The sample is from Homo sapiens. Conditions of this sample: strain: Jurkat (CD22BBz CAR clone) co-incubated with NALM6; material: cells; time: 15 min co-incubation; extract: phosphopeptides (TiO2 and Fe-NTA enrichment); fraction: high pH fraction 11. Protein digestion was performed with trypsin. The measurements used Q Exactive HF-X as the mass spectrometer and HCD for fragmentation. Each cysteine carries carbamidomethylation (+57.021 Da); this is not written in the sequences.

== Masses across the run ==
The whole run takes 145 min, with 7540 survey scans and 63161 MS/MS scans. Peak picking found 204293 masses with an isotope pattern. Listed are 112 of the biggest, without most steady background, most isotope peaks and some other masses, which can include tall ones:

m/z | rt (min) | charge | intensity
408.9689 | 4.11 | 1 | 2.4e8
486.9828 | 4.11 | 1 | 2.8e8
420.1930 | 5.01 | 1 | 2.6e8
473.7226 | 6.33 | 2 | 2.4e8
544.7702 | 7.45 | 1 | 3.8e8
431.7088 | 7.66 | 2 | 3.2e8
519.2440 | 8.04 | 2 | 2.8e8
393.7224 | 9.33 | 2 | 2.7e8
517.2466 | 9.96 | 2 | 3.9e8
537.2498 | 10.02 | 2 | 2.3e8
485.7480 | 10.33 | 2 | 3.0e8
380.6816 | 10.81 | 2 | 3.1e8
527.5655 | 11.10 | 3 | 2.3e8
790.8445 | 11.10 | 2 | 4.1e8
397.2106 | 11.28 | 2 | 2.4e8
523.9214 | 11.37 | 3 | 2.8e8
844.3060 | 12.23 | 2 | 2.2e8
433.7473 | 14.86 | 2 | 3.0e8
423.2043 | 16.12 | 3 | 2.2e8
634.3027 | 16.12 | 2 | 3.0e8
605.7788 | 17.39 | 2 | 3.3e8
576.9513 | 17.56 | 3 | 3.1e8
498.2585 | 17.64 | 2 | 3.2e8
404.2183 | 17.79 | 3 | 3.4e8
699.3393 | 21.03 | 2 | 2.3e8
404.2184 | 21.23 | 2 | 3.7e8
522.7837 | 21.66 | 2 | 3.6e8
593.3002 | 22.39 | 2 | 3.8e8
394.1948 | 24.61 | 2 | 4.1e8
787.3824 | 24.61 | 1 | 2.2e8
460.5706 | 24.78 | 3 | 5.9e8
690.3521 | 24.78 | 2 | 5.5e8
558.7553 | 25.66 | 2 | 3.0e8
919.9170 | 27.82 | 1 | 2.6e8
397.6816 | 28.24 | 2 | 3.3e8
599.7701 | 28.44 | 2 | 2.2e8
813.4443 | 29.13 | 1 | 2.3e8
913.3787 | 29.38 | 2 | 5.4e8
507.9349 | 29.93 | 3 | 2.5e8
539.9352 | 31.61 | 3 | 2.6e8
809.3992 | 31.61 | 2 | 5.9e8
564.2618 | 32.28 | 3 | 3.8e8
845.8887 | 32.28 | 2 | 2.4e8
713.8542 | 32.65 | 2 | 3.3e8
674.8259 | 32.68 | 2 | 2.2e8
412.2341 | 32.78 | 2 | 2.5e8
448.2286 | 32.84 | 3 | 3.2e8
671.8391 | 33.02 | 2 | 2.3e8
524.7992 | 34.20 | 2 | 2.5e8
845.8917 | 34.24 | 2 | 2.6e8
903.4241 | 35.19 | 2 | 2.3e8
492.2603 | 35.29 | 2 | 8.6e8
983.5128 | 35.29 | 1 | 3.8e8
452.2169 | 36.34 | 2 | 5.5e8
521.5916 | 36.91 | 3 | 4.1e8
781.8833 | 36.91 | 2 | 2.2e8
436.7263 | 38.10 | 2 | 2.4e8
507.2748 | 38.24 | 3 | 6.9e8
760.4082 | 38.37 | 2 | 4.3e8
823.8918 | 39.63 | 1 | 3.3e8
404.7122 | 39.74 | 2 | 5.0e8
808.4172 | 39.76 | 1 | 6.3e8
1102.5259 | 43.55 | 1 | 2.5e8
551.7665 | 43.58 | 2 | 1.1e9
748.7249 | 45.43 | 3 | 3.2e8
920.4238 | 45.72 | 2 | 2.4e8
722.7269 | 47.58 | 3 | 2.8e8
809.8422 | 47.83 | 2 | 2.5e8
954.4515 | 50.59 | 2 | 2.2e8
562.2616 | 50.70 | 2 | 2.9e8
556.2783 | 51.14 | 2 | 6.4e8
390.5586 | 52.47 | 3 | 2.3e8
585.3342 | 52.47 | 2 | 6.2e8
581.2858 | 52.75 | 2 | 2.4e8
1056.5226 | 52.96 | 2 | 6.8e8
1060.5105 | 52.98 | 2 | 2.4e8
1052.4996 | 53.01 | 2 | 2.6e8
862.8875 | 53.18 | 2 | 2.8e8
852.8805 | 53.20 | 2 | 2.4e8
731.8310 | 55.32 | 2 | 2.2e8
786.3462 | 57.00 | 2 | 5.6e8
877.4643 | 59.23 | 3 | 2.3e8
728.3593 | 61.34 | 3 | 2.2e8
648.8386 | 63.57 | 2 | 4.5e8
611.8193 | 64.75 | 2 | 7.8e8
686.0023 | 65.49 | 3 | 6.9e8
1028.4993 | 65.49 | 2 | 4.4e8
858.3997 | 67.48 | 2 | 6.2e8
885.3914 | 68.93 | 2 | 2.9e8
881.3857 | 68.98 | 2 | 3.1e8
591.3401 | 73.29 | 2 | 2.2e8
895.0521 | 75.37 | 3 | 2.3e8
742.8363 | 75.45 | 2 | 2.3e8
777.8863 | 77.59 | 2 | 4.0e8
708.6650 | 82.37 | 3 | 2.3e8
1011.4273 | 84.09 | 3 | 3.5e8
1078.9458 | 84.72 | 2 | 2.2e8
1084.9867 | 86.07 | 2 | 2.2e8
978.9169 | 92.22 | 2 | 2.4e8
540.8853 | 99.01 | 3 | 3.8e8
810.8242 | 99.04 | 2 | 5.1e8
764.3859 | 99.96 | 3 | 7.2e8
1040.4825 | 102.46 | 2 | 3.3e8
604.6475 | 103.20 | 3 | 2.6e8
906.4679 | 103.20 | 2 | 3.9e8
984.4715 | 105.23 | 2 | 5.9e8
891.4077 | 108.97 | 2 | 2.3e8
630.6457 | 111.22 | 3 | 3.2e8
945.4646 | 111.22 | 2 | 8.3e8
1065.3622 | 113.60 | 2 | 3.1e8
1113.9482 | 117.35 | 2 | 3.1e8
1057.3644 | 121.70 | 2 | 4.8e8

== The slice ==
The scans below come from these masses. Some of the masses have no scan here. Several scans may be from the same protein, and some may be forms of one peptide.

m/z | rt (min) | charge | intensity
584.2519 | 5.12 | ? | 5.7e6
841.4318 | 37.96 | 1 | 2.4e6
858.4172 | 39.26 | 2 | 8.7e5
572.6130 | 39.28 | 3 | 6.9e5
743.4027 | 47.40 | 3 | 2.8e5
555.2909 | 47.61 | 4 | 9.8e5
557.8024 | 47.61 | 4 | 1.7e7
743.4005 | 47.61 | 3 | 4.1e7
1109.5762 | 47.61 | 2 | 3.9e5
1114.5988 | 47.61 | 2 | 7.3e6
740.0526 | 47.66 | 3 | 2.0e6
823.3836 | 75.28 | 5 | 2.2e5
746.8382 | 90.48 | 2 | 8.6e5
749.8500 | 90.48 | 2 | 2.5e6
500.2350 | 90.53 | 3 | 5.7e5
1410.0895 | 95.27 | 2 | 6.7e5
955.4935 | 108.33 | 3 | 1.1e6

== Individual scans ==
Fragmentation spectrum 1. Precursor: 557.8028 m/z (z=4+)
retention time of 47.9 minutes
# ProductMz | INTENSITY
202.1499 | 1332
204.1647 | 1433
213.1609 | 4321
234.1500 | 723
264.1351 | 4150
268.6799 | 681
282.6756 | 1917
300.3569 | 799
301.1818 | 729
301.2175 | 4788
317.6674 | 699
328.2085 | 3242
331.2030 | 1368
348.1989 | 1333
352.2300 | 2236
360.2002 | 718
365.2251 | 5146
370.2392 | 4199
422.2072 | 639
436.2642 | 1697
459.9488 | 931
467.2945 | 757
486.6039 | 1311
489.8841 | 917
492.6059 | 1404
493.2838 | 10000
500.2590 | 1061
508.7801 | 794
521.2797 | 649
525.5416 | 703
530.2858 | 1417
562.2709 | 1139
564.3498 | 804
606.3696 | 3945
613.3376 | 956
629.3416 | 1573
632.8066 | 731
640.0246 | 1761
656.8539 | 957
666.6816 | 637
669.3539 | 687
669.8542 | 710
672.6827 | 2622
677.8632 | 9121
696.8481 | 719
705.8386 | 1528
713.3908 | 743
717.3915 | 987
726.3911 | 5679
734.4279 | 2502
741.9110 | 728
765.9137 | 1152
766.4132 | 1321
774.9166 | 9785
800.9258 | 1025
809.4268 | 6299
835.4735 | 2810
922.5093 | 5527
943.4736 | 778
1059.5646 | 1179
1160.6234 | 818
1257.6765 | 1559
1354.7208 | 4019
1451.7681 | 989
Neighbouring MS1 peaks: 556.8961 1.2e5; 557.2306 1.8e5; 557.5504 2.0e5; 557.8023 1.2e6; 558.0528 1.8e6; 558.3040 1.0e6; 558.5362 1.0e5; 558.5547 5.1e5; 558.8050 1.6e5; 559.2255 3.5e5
ID: VIPAK(+4)S(ph)PPPPTHSTQLGAPSR(+6) [0.99]
Matched peaks:
  204.16 int AK(+4)
  213.16 b2
  301.22 int PAK(+4)
  348.20 y3-NH3
  365.23 y3
  436.26 y4
  493.28 y5
  521.28 y10-H2O++
  530.29 y10++
  606.37 y6
  629.34 y12++
  669.35 y13-NH3++
  669.85 y13-NH3++ iso1
  672.68 y19+++
  677.86 y13++
  717.39 y7-NH3
  726.39 y14++
  734.43 y7
  765.91 y15-H2O++
  766.41 y15-NH3++
  774.92 y15++
  809.43 y16-H3PO4++
  835.47 y8
  922.51 y9
  1059.56 y10
  1160.62 y11
  1257.68 y12
  1354.72 y13
  1451.77 y14

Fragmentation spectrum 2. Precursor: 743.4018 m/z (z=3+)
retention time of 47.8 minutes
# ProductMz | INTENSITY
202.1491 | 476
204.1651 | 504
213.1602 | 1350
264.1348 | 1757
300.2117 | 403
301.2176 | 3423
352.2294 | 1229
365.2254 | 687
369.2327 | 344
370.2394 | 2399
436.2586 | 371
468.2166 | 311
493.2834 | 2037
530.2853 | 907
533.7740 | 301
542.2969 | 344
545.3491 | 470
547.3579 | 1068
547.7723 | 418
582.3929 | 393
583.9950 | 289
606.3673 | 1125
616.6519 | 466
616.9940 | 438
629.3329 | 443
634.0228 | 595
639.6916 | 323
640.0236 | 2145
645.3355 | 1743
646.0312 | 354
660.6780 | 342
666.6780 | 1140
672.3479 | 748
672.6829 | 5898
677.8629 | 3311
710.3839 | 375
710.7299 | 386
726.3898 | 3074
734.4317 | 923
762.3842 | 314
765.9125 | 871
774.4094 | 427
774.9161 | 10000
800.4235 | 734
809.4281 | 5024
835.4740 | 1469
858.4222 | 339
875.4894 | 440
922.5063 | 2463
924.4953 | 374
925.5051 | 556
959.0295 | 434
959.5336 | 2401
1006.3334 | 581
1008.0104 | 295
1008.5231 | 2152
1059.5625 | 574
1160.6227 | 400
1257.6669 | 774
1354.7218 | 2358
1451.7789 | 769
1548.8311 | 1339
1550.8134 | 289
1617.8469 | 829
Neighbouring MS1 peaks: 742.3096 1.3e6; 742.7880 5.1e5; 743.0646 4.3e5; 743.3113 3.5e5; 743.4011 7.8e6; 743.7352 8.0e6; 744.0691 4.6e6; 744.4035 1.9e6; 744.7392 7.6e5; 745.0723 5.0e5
Same neutral mass as scan 1, in a different charge state and at about the same time. Shared peaks include scan 1's y12, y12++, y13, y13++, y14, y14++, y15++ and y19+++.
ID: VIPAK(+4)S(ph)PPPPTHSTQLGAPSR(+6) [0.99]
Matched peaks:
  204.17 int AK(+4)
  213.16 b2
  301.22 int PAK(+4)
  365.23 y3
  436.26 y4
  468.22 int PAK(+4)S(ph)
  493.28 y5
  530.29 y10++
  582.39 b6-H3PO4
  606.37 y6
  629.33 y12++
  645.34 b12-NH3++
  672.68 y19+++
  677.86 y13++
  726.39 y14++
  734.43 y7
  765.91 y15-H2O++
  774.92 y15++
  809.43 y16-H3PO4++
  835.47 y8
  858.42 y16++
  875.49 y17-H3PO4++
  922.51 y9
  959.53 y19-H3PO4++
  1008.52 y19++
  1059.56 y10
  1160.62 y11
  1257.67 y12
  1354.72 y13
  1451.78 y14
  1548.83 y15
  1617.85 y16-H3PO4

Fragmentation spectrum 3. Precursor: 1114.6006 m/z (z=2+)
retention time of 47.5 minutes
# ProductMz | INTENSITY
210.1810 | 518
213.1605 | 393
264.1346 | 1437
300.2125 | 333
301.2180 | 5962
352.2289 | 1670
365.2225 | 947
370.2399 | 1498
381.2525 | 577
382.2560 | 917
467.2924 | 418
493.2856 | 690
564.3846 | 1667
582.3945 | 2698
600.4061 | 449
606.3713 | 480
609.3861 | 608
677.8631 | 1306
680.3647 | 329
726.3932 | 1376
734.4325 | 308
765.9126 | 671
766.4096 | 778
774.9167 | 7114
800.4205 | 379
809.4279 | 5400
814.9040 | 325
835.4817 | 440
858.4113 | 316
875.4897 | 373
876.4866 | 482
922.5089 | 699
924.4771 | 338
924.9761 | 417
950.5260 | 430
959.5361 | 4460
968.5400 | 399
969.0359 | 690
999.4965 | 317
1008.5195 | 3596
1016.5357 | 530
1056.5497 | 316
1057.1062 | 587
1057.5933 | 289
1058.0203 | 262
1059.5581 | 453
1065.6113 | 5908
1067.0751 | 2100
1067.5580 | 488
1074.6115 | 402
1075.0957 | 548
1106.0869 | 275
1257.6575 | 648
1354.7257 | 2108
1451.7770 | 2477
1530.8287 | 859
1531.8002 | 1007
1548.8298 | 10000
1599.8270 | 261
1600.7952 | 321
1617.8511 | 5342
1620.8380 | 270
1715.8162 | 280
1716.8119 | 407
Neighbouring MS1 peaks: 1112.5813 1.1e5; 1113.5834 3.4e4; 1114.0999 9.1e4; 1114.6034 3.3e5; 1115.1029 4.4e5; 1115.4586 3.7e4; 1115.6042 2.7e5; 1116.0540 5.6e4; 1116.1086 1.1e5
Same neutral mass as scan 2, in a different charge state and at about the same time. The peaks in common include scan 2's y13, y13++, y14, y14++, y15, y15++, y16++ and y19++.
ID: VIPAK(+4)S(ph)PPPPTHSTQLGAPSR(+6) [0.99]
Matched peaks:
  213.16 b2
  301.22 int PAK(+4)
  365.22 y3
  381.25 b4
  493.29 y5
  582.39 b6-H3PO4
  606.37 y6
  677.86 y13++
  680.36 b6
  726.39 y14++
  734.43 y7
  765.91 y15-H2O++
  766.41 y15-NH3++
  774.92 y15++
  809.43 y16-H3PO4++
  835.48 y8
  858.41 y16++
  875.49 y17-H3PO4++
  922.51 y9
  924.48 y17++
  924.98 y17++ iso1
  959.54 y19-H3PO4++
  1008.52 y19++
  1056.55 y20-NH3++
  1059.56 y10
  1065.61 p-H3PO4++
  1106.09 p-NH3++
  1257.66 y12
  1354.73 y13
  1451.78 y14
  1530.83 y15-H2O
  1531.80 y15-NH3
  1548.83 y15
  1617.85 y16-H3PO4
  1715.82 y16
  1716.81 y16 iso1

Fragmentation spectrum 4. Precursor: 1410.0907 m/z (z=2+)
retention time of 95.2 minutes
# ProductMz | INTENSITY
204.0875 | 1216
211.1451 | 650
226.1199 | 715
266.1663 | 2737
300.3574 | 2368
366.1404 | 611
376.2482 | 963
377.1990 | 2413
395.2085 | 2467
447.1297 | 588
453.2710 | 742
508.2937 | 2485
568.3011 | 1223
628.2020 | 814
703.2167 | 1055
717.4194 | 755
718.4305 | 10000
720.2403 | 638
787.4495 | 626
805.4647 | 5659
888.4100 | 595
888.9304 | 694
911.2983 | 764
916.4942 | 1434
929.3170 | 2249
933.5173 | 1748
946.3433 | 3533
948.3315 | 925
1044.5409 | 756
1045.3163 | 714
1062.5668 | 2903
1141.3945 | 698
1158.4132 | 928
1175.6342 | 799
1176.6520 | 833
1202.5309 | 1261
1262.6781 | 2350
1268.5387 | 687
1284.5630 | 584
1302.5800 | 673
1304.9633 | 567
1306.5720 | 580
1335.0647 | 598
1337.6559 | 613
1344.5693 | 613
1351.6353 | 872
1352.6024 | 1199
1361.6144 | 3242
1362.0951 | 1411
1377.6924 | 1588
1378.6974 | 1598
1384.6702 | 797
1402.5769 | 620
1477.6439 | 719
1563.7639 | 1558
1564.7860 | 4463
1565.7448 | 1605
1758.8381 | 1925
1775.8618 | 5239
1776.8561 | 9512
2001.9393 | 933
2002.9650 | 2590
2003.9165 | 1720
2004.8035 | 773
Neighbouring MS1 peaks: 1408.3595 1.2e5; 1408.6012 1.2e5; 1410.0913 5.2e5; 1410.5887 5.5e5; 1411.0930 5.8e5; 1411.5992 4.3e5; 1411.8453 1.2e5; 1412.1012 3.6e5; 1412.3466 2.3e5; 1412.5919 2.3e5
ID: GFNGCDS(ph)PEPDGEDSLEQSPLLEDK(+4) [0.99]
Matched peaks:
  211.15 int PL
  266.17 y2
  377.20 y3-H2O
  395.21 y3
  447.13 int NGCD
  453.27 int PLLE
  508.29 y4
  568.30 int PLLED
  718.43 y6
  720.24 b7-H3PO4
  787.45 y7-H2O
  805.46 y7
  916.49 y8-NH3
  933.52 y8
  946.34 b9-H3PO4
  1044.54 y9-H2O
  1062.57 y9
  1158.41 b11-H3PO4
  1175.63 y10
  1262.68 y11
  1377.69 y12
  1378.70 y12 iso1
  1563.76 y14
  1758.84 y16-NH3
  1775.86 y16
  1776.86 y16 iso1
  2001.94 y18

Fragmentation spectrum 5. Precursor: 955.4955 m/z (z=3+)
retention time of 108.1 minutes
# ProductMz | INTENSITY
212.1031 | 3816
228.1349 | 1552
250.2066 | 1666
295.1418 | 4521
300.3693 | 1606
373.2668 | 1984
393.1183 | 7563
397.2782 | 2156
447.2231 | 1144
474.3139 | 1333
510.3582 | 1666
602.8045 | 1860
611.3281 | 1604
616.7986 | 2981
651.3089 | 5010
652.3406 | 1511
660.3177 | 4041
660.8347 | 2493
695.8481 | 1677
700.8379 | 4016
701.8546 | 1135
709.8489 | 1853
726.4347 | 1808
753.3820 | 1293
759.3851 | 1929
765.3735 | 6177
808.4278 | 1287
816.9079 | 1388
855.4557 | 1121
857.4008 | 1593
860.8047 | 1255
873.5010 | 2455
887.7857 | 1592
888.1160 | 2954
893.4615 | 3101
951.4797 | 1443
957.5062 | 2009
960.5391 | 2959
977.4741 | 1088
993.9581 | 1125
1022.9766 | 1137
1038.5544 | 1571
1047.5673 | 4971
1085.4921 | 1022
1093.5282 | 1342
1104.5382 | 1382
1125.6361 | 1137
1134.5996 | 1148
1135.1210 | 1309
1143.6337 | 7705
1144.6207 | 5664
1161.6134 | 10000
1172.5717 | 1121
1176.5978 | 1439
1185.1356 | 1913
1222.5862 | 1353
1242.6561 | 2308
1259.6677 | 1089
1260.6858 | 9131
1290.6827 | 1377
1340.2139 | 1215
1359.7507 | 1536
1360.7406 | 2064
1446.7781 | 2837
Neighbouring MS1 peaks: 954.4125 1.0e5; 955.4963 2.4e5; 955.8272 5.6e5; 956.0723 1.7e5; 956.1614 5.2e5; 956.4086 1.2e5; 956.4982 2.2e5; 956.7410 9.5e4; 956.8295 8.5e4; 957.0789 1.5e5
ID: SVPNT(ph)PLR(+6)PNQQSVVNSSFSELFVK(+4) [0.75]; S(ph)VPNTPLR(+6)PNQQSVVNSSFSELFVK(+4) [0.25]
The site of the modification is ambiguous.
Matched peaks (best match):
  212.10 int PN
  250.21 y2
  373.27 int PLR(+6)
  393.12 int PNT(ph)
  397.28 y3
  510.36 y4
  700.84 b12-H2O++
  709.85 b12++
  726.43 y6
  765.37 int PNT(ph)PLR(+6)
  873.50 y7
  893.46 y23+++
  951.48 b8
  957.51 y17++
  960.54 y8
  1038.55 y18++
  1047.57 y9
  1104.54 b20-H2O++
  1135.12 y20-NH3++
  1143.63 y20++
  1161.61 y10
  1185.14 y21-H3PO4++
  1242.66 y11-H2O
  1260.69 y11
  1290.68 y23-H3PO4++
  1340.21 y24-H3PO4++
  1359.75 y12
  1446.78 y13

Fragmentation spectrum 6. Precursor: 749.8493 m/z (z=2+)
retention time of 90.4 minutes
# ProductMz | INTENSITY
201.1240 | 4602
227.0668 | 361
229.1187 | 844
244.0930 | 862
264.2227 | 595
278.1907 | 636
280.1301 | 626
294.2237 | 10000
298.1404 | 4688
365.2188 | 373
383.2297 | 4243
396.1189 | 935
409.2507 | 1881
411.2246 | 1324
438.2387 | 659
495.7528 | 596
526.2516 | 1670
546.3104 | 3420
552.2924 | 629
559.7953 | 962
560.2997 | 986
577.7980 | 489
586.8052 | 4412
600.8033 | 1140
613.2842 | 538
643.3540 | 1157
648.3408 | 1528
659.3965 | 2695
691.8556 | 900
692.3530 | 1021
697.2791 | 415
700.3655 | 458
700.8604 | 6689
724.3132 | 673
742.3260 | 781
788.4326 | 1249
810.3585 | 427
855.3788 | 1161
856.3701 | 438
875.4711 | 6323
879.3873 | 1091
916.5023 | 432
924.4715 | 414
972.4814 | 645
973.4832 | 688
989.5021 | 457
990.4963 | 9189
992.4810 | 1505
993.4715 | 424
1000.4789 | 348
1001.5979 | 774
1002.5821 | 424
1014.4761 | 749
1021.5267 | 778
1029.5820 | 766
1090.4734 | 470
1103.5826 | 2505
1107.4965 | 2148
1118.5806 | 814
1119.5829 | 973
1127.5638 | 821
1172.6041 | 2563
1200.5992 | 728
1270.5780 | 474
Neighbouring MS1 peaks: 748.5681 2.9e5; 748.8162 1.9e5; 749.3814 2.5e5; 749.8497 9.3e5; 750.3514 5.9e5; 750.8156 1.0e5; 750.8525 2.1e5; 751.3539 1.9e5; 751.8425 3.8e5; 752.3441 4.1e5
ID: DIS(ph)LDSELHDLR(+6) [0.99]
Matched peaks:
  201.12 a2
  229.12 b2
  294.22 y2
  298.14 b3-H3PO4
  396.12 b3
  409.25 y3
  411.22 b4-H3PO4
  438.24 y7++
  495.75 y8++
  526.25 b5-H3PO4
  546.31 y4
  552.29 y9++
  586.81 y10-H3PO4++
  613.28 b6-H3PO4
  643.35 y11-H3PO4++
  659.40 y5
  700.86 p-H3PO4++
  742.33 b7-H3PO4
  788.43 y6
  875.47 y7
  972.48 y8-H2O
  973.48 y8-H2O iso1
  990.50 y8
  1103.58 y9
  1107.50 b10-H3PO4
  1172.60 y10-H3PO4
  1270.58 y10

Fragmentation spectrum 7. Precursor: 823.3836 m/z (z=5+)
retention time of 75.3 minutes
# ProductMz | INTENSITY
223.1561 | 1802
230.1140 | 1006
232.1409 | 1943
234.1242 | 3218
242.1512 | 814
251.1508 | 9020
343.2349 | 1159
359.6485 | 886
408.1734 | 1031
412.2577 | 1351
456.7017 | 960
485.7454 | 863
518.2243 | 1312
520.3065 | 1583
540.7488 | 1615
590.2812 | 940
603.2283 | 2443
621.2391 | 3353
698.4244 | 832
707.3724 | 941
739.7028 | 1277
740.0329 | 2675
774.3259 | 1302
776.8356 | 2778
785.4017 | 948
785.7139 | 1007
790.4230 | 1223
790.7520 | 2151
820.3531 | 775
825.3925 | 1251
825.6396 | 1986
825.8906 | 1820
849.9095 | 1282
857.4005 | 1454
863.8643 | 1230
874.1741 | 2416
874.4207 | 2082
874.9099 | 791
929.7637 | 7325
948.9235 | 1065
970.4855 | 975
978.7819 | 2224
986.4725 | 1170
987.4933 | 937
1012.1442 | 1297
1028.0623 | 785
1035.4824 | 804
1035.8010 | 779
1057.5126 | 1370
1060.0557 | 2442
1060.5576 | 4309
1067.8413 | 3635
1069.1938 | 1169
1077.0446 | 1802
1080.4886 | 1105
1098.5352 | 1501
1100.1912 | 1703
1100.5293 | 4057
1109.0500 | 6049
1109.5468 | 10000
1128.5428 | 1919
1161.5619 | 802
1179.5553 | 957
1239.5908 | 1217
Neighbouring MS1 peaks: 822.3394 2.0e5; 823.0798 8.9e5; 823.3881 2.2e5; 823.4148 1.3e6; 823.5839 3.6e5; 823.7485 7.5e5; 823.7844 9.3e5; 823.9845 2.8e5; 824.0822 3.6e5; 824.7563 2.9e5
ID: ERS(ph)PAPPPPAVFPAARPEPGDGLSSPAGGSYETGDRDDGR [0.90]
Matched peaks:
  232.14 y2
  359.65 b6++
  408.17 b7++
  456.70 b8++
  518.22 y15+++
  540.75 b10++
  590.28 b11++
  603.23 b5-H2O
  621.24 b5
  776.84 y15++
  820.35 y16++
  825.39 b24+++
  863.86 y17++
  929.76 y28+++
  948.92 y19++
  978.78 y29+++
  1035.48 y31+++
  1060.06 b21-H3PO4++
  1060.56 b21-H3PO4++ iso1
  1067.84 y32+++
  1080.49 b10
  1100.19 y33+++
  1100.53 b21-NH3++
  1128.54 b22-H2O++
  1161.56 b11-H2O
  1179.56 b11

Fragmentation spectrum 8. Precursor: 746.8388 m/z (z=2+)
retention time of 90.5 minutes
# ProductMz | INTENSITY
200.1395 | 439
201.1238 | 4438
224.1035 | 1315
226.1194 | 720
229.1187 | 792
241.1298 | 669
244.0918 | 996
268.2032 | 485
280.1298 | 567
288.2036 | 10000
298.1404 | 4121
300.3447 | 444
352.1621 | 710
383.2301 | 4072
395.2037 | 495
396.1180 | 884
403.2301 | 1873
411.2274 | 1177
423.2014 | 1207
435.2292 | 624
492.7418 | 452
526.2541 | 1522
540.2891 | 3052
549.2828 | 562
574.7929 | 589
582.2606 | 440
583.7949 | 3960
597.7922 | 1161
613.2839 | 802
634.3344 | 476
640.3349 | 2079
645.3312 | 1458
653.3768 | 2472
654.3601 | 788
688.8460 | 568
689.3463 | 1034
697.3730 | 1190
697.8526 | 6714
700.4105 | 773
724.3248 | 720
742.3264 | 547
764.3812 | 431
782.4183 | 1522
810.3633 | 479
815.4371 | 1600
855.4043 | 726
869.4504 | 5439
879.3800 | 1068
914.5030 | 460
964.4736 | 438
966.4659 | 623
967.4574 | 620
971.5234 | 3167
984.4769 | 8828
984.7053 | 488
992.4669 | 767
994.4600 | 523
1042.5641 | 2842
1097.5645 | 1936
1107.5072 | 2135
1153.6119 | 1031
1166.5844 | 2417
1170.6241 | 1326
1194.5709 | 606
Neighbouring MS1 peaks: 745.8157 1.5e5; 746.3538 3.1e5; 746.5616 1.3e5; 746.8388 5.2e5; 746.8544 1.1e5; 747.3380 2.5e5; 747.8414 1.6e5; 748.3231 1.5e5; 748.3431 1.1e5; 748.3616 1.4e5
Compared with scan 6, the neutral mass is about 6.02 Da lighter. Shared peaks include scan 6's b2 and b3. Moved by the same mass: scan 6's y2 to 288.20, y3 to 403.23, y4 to 540.29, y5 to 653.38, y6 to 782.42.
ID: DIS(ph)LDSELHDLR [0.99]
Matched peaks:
  201.12 a2
  229.12 b2
  288.20 y2
  298.14 b3-H3PO4
  396.12 b3
  403.23 y3
  411.23 b4-H3PO4
  435.23 y7++
  492.74 y8++
  526.25 b5-H3PO4
  540.29 y4
  549.28 y9++
  583.79 y10-H3PO4++
  613.28 b6-H3PO4
  640.33 y11-H3PO4++
  653.38 y5
  697.85 p-H3PO4++
  742.33 b7-H3PO4
  782.42 y6
  855.40 b8-H3PO4
  869.45 y7
  966.47 y8-H2O
  967.46 y8-NH3
  984.48 y8
  992.47 b9-H3PO4
  1097.56 y9
  1107.51 b10-H3PO4
  1166.58 y10-H3PO4

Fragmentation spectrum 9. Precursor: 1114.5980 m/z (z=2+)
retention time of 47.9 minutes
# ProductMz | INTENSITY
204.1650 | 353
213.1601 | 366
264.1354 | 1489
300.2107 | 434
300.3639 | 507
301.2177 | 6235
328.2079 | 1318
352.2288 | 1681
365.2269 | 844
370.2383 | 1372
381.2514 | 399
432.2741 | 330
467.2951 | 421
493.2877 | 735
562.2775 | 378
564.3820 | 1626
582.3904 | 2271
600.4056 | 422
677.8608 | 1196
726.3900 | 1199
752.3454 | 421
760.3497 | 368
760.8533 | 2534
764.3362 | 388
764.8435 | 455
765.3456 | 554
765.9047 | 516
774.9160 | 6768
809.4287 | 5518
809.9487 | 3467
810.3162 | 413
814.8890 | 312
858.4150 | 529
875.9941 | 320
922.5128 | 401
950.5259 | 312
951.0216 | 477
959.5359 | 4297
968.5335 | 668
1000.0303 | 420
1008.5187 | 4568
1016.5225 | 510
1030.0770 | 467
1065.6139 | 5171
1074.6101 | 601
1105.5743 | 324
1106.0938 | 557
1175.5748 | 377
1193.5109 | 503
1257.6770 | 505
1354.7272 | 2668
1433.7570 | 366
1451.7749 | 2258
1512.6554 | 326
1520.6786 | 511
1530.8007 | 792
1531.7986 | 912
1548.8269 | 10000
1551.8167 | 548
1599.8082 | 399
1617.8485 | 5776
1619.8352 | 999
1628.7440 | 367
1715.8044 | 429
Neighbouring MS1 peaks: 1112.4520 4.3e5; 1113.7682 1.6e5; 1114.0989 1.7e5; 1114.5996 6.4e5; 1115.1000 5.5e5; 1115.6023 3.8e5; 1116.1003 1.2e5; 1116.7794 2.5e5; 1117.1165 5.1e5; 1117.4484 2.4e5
The same neutral mass as scan 1, in a different charge state and at about the same time. The peaks in common include that scan's y5, y9, y12, y13, y13++, y14, y14++ and y15++.
ID: VIPAK(+4)S(ph)PPPPTHSTQLGAPSR(+6) [0.99]
Matched peaks:
  204.17 int AK(+4)
  213.16 b2
  301.22 int PAK(+4)
  365.23 y3
  381.25 b4
  493.29 y5
  582.39 b6-H3PO4
  677.86 y13++
  726.39 y14++
  765.90 y15-H2O++
  774.92 y15++
  809.43 y16-H3PO4++
  858.42 y16++
  922.51 y9
  959.54 y19-H3PO4++
  1008.52 y19++
  1065.61 p-H3PO4++
  1105.57 p-H2O++
  1106.09 p-NH3++
  1257.68 y12
  1354.73 y13
  1433.76 y14-H2O
  1451.77 y14
  1530.80 y15-H2O
  1531.80 y15-NH3
  1548.83 y15
  1617.85 y16-H3PO4
  1715.80 y16

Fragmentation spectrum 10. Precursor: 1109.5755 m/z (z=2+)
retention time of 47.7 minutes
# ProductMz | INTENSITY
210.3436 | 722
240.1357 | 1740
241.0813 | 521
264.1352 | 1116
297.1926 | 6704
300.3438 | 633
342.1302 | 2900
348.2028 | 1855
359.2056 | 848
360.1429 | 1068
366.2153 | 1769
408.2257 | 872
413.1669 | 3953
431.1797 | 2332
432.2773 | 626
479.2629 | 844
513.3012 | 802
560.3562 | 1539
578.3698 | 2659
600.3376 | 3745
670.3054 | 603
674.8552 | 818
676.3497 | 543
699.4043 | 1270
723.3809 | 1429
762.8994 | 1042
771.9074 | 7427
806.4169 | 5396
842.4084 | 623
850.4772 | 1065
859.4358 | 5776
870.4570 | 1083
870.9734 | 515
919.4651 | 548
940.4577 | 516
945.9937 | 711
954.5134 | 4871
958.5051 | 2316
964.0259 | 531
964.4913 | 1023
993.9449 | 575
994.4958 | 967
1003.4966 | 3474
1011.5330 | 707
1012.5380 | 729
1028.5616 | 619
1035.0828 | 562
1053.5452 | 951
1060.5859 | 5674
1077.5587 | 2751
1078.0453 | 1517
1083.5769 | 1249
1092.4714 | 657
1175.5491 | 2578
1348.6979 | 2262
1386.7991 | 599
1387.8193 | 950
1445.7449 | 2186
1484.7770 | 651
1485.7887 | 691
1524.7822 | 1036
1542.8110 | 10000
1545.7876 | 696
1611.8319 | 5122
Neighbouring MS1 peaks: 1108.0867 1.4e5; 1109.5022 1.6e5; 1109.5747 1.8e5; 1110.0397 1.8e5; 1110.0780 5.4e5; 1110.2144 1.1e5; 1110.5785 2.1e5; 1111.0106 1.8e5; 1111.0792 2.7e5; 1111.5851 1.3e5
ID: VIPAKS(ph)PPPPTHSTQLGAPSR [0.90]
Matched peaks:
  297.19 int PAK
  359.21 y3
  578.37 b6-H3PO4
  600.34 y6
  674.86 y13++
  676.35 b6
  723.38 y14++
  762.90 y15-H2O++
  771.91 y15++
  806.42 y16-H3PO4++
  870.46 b8
  919.47 y17++
  954.51 y19-H3PO4++
  994.50 y19-H2O++
  1003.50 y19++
  1053.55 y10
  1060.59 p-H3PO4++
  1348.70 y13
  1445.74 y14
  1524.78 y15-H2O
  1542.81 y15
  1611.83 y16-H3PO4

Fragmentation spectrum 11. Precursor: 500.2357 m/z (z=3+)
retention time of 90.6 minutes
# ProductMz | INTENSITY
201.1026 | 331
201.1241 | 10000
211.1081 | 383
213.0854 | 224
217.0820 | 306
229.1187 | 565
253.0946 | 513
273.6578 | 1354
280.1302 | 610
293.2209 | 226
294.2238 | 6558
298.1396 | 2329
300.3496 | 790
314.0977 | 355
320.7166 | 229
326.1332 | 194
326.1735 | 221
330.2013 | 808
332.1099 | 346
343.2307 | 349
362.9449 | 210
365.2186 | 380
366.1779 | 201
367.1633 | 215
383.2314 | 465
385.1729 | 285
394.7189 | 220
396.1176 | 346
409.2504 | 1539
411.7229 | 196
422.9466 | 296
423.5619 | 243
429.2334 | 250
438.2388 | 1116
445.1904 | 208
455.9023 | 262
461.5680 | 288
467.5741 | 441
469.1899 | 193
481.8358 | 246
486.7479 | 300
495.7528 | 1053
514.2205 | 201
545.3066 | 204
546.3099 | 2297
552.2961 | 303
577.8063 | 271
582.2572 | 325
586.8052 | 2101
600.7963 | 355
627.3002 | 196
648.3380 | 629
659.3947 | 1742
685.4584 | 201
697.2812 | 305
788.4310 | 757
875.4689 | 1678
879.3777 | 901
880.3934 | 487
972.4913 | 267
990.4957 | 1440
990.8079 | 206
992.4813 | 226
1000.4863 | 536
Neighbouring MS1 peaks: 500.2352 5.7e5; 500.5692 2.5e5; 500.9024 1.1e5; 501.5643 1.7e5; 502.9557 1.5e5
The same neutral mass as scan 6, at another charge and at about the same time. Shared peaks include scan 6's y4, y5, y6, y7, y7++, y8, y8++ and y9++.
ID: DIS(ph)LDSELHDLR(+6) [0.99]
Matched peaks:
  201.12 a2
  211.11 b2-H2O
  217.08 int SE
  229.12 b2
  253.09 int HD
  273.66 y4++
  294.22 y2
  298.14 b3-H3PO4
  314.10 int DSE-H2O
  330.20 y5++
  332.11 int DSE
  366.18 int LHD
  394.72 y6++
  396.12 b3
  409.25 y3
  429.23 y7-H2O++
  438.24 y7++
  445.19 int LDSE
  467.57 p-H3PO4+++
  486.75 y8-H2O++
  495.75 y8++
  546.31 y4
  552.30 y9++
  586.81 y10-H3PO4++
  659.39 y5
  788.43 y6
  875.47 y7
  972.49 y8-H2O
  990.50 y8

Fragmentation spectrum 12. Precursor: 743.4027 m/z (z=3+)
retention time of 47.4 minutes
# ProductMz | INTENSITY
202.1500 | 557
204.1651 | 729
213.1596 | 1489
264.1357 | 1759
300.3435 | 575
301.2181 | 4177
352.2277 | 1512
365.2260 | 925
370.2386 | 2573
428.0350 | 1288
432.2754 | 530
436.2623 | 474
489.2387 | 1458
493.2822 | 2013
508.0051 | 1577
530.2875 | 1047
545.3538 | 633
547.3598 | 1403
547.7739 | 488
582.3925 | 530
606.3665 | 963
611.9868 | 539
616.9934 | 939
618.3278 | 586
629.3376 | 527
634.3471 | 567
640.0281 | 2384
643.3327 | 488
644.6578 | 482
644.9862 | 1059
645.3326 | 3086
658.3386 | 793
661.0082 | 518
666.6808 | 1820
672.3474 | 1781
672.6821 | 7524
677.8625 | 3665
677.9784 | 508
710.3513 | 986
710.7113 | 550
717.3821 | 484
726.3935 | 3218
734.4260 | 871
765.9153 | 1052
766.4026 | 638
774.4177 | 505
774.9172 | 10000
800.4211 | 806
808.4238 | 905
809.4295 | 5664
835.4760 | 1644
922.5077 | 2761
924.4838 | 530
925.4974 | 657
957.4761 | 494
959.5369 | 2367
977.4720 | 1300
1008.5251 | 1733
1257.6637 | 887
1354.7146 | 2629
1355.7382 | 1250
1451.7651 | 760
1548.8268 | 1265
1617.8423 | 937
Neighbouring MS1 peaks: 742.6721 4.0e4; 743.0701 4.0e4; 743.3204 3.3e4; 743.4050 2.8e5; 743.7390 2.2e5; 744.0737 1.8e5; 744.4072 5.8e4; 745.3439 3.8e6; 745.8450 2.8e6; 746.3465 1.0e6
Same neutral mass as scan 3, at another charge and at about the same time. Recurring here: that scan's y13, y13++, y14, y14++, y15, y15++, y17++ and y19++.
ID: VIPAK(+4)S(ph)PPPPTHSTQLGAPSR(+6) [0.99]
Matched peaks:
  204.17 int AK(+4)
  213.16 b2
  301.22 int PAK(+4)
  365.23 y3
  436.26 y4
  493.28 y5
  530.29 y10++
  582.39 b6-H3PO4
  606.37 y6
  629.34 y12++
  645.33 b12-NH3++
  672.68 y19+++
  677.86 y13++
  717.38 y14-H2O++
  726.39 y14++
  734.43 y7
  765.92 y15-H2O++
  766.40 y15-NH3++
  774.92 y15++
  809.43 y16-H3PO4++
  835.48 y8
  922.51 y9
  924.48 y17++
  959.54 y19-H3PO4++
  1008.53 y19++
  1257.66 y12
  1354.71 y13
  1451.77 y14
  1548.83 y15
  1617.84 y16-H3PO4

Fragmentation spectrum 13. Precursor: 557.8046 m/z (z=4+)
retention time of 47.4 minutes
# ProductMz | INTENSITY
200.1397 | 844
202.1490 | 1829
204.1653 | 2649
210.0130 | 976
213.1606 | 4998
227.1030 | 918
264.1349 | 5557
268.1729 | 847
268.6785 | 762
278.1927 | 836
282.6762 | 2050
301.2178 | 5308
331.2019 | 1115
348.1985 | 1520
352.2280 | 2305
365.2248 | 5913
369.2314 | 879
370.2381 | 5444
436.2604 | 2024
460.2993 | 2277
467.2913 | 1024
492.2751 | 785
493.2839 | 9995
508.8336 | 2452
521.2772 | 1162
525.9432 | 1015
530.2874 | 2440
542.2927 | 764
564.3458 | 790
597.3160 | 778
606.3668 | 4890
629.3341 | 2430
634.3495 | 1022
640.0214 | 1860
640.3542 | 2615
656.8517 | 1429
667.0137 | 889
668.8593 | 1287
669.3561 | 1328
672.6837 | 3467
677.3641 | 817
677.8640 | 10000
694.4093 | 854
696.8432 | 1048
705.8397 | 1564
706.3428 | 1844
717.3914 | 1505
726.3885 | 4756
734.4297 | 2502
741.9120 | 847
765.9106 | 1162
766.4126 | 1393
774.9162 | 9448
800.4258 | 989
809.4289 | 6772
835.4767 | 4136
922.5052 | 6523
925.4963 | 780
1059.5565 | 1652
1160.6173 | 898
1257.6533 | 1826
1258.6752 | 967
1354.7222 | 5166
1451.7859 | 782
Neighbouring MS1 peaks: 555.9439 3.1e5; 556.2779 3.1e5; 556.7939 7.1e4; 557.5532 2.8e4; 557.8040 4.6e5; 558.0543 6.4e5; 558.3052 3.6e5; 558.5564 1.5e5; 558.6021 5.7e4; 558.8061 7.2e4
Same neutral mass as scan 3, at another charge and at about the same time. Shared peaks include scan 3's y9, y10, y12, y13, y13++, y14, y14++ and y15++.
ID: VIPAK(+4)S(ph)PPPPTHSTQLGAPSR(+6) [0.99]
Matched peaks:
  204.17 int AK(+4)
  213.16 b2
  268.17 y2
  301.22 int PAK(+4)
  348.20 y3-NH3
  365.22 y3
  436.26 y4
  493.28 y5
  521.28 y10-H2O++
  530.29 y10++
  606.37 y6
  629.33 y12++
  668.86 y13-H2O++
  669.36 y13-NH3++
  672.68 y19+++
  677.86 y13++
  717.39 y7-NH3
  726.39 y14++
  734.43 y7
  765.91 y15-H2O++
  766.41 y15-NH3++
  774.92 y15++
  809.43 y16-H3PO4++
  835.48 y8
  922.51 y9
  1059.56 y10
  1160.62 y11
  1257.65 y12
  1354.72 y13
  1451.79 y14

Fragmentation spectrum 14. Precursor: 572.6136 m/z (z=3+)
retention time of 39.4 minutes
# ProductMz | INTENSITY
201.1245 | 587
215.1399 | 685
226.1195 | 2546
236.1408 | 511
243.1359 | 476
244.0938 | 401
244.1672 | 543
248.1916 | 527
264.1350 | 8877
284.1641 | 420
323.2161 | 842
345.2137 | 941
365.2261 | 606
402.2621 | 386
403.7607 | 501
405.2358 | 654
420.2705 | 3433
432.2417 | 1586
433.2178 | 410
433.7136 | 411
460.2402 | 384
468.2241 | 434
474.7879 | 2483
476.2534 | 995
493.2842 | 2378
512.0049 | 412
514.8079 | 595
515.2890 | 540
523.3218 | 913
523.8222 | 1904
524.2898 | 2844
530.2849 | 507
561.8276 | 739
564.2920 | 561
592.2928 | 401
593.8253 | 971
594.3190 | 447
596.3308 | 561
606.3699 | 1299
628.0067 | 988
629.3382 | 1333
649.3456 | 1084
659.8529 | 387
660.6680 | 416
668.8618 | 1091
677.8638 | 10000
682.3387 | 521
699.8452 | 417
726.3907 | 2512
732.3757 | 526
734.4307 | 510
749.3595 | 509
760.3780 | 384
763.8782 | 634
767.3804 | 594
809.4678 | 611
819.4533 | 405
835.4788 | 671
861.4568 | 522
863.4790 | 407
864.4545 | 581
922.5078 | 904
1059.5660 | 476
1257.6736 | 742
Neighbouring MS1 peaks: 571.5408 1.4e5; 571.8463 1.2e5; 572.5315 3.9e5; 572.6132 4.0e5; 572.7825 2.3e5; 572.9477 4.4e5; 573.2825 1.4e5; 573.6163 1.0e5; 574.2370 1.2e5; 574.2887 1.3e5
Relative to scan 9, this peptide measures about 512.36 Da lighter. Recurring here: that scan's y3, y5, y9, y12, y13++ and y14++.
ID: S(ph)PPPPTHSTQLGAPSR(+6) [0.99]
Matched peaks:
  226.12 int GAP
  264.14 b3-H3PO4
  365.23 y3
  433.22 int PPTH
  476.25 y5-NH3
  493.28 y5
  530.28 y10++
  606.37 y6
  629.34 y12++
  668.86 y13-H2O++
  677.86 y13++
  726.39 y14++
  734.43 y7
  835.48 y8
  922.51 y9
  1059.57 y10
  1257.67 y12

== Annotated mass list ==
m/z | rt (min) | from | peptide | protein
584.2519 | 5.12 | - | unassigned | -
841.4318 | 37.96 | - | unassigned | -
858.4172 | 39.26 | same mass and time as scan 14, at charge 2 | S(ph)PPPPTHSTQLGAPSR(+6) | MEF2D
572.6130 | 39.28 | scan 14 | S(ph)PPPPTHSTQLGAPSR(+6) | MEF2D
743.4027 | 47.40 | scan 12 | VIPAK(+4)S(ph)PPPPTHSTQLGAPSR(+6) | MEF2D
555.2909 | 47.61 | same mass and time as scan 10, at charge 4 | VIPAKS(ph)PPPPTHSTQLGAPSR | MEF2D
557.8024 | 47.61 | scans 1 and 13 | VIPAK(+4)S(ph)PPPPTHSTQLGAPSR(+6) | MEF2D
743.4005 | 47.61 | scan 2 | VIPAK(+4)S(ph)PPPPTHSTQLGAPSR(+6) | MEF2D
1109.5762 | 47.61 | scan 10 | VIPAKS(ph)PPPPTHSTQLGAPSR | MEF2D
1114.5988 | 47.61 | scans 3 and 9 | VIPAK(+4)S(ph)PPPPTHSTQLGAPSR(+6) | MEF2D
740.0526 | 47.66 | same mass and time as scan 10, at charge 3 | VIPAKS(ph)PPPPTHSTQLGAPSR | MEF2D
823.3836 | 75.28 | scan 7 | ERS(ph)PAPPPPAVFPAARPEPGDGLSSPAGGSYETGDRDDGR | MEF2D
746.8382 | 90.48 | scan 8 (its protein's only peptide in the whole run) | DIS(ph)LDSELHDLR | TRIP11 (rests on one peptide)
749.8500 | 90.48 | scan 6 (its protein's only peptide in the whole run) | DIS(ph)LDSELHDLR(+6) | TRIP11 (rests on one peptide)
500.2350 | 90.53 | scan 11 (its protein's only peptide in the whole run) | DIS(ph)LDSELHDLR(+6) | TRIP11 (rests on one peptide)
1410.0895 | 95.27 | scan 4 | GFNGCDS(ph)PEPDGEDSLEQSPLLEDK(+4) | MEF2D
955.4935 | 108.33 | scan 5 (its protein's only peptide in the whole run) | SVPNT(ph)PLR(+6)PNQQSVVNSSFSELFVK(+4) (site uncertain) | TRIP11 (rests on one peptide)

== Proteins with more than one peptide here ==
- Scans 1, 2, 3, 4, 7, 9, 10, 12, 13 and 14: 4 peptides of Myocyte-specific enhancer factor 2D (MEF2D, Q14814). These scans cover residues 92-116, 246-266 and 448-487 of its 521 residues.
- Scans 5, 6, 8 and 11: 2 peptides of Thyroid receptor-interacting protein 11 (TRIP11, Q15643). These scans cover residues 462-473 and 1842-1866 of its 1979 residues.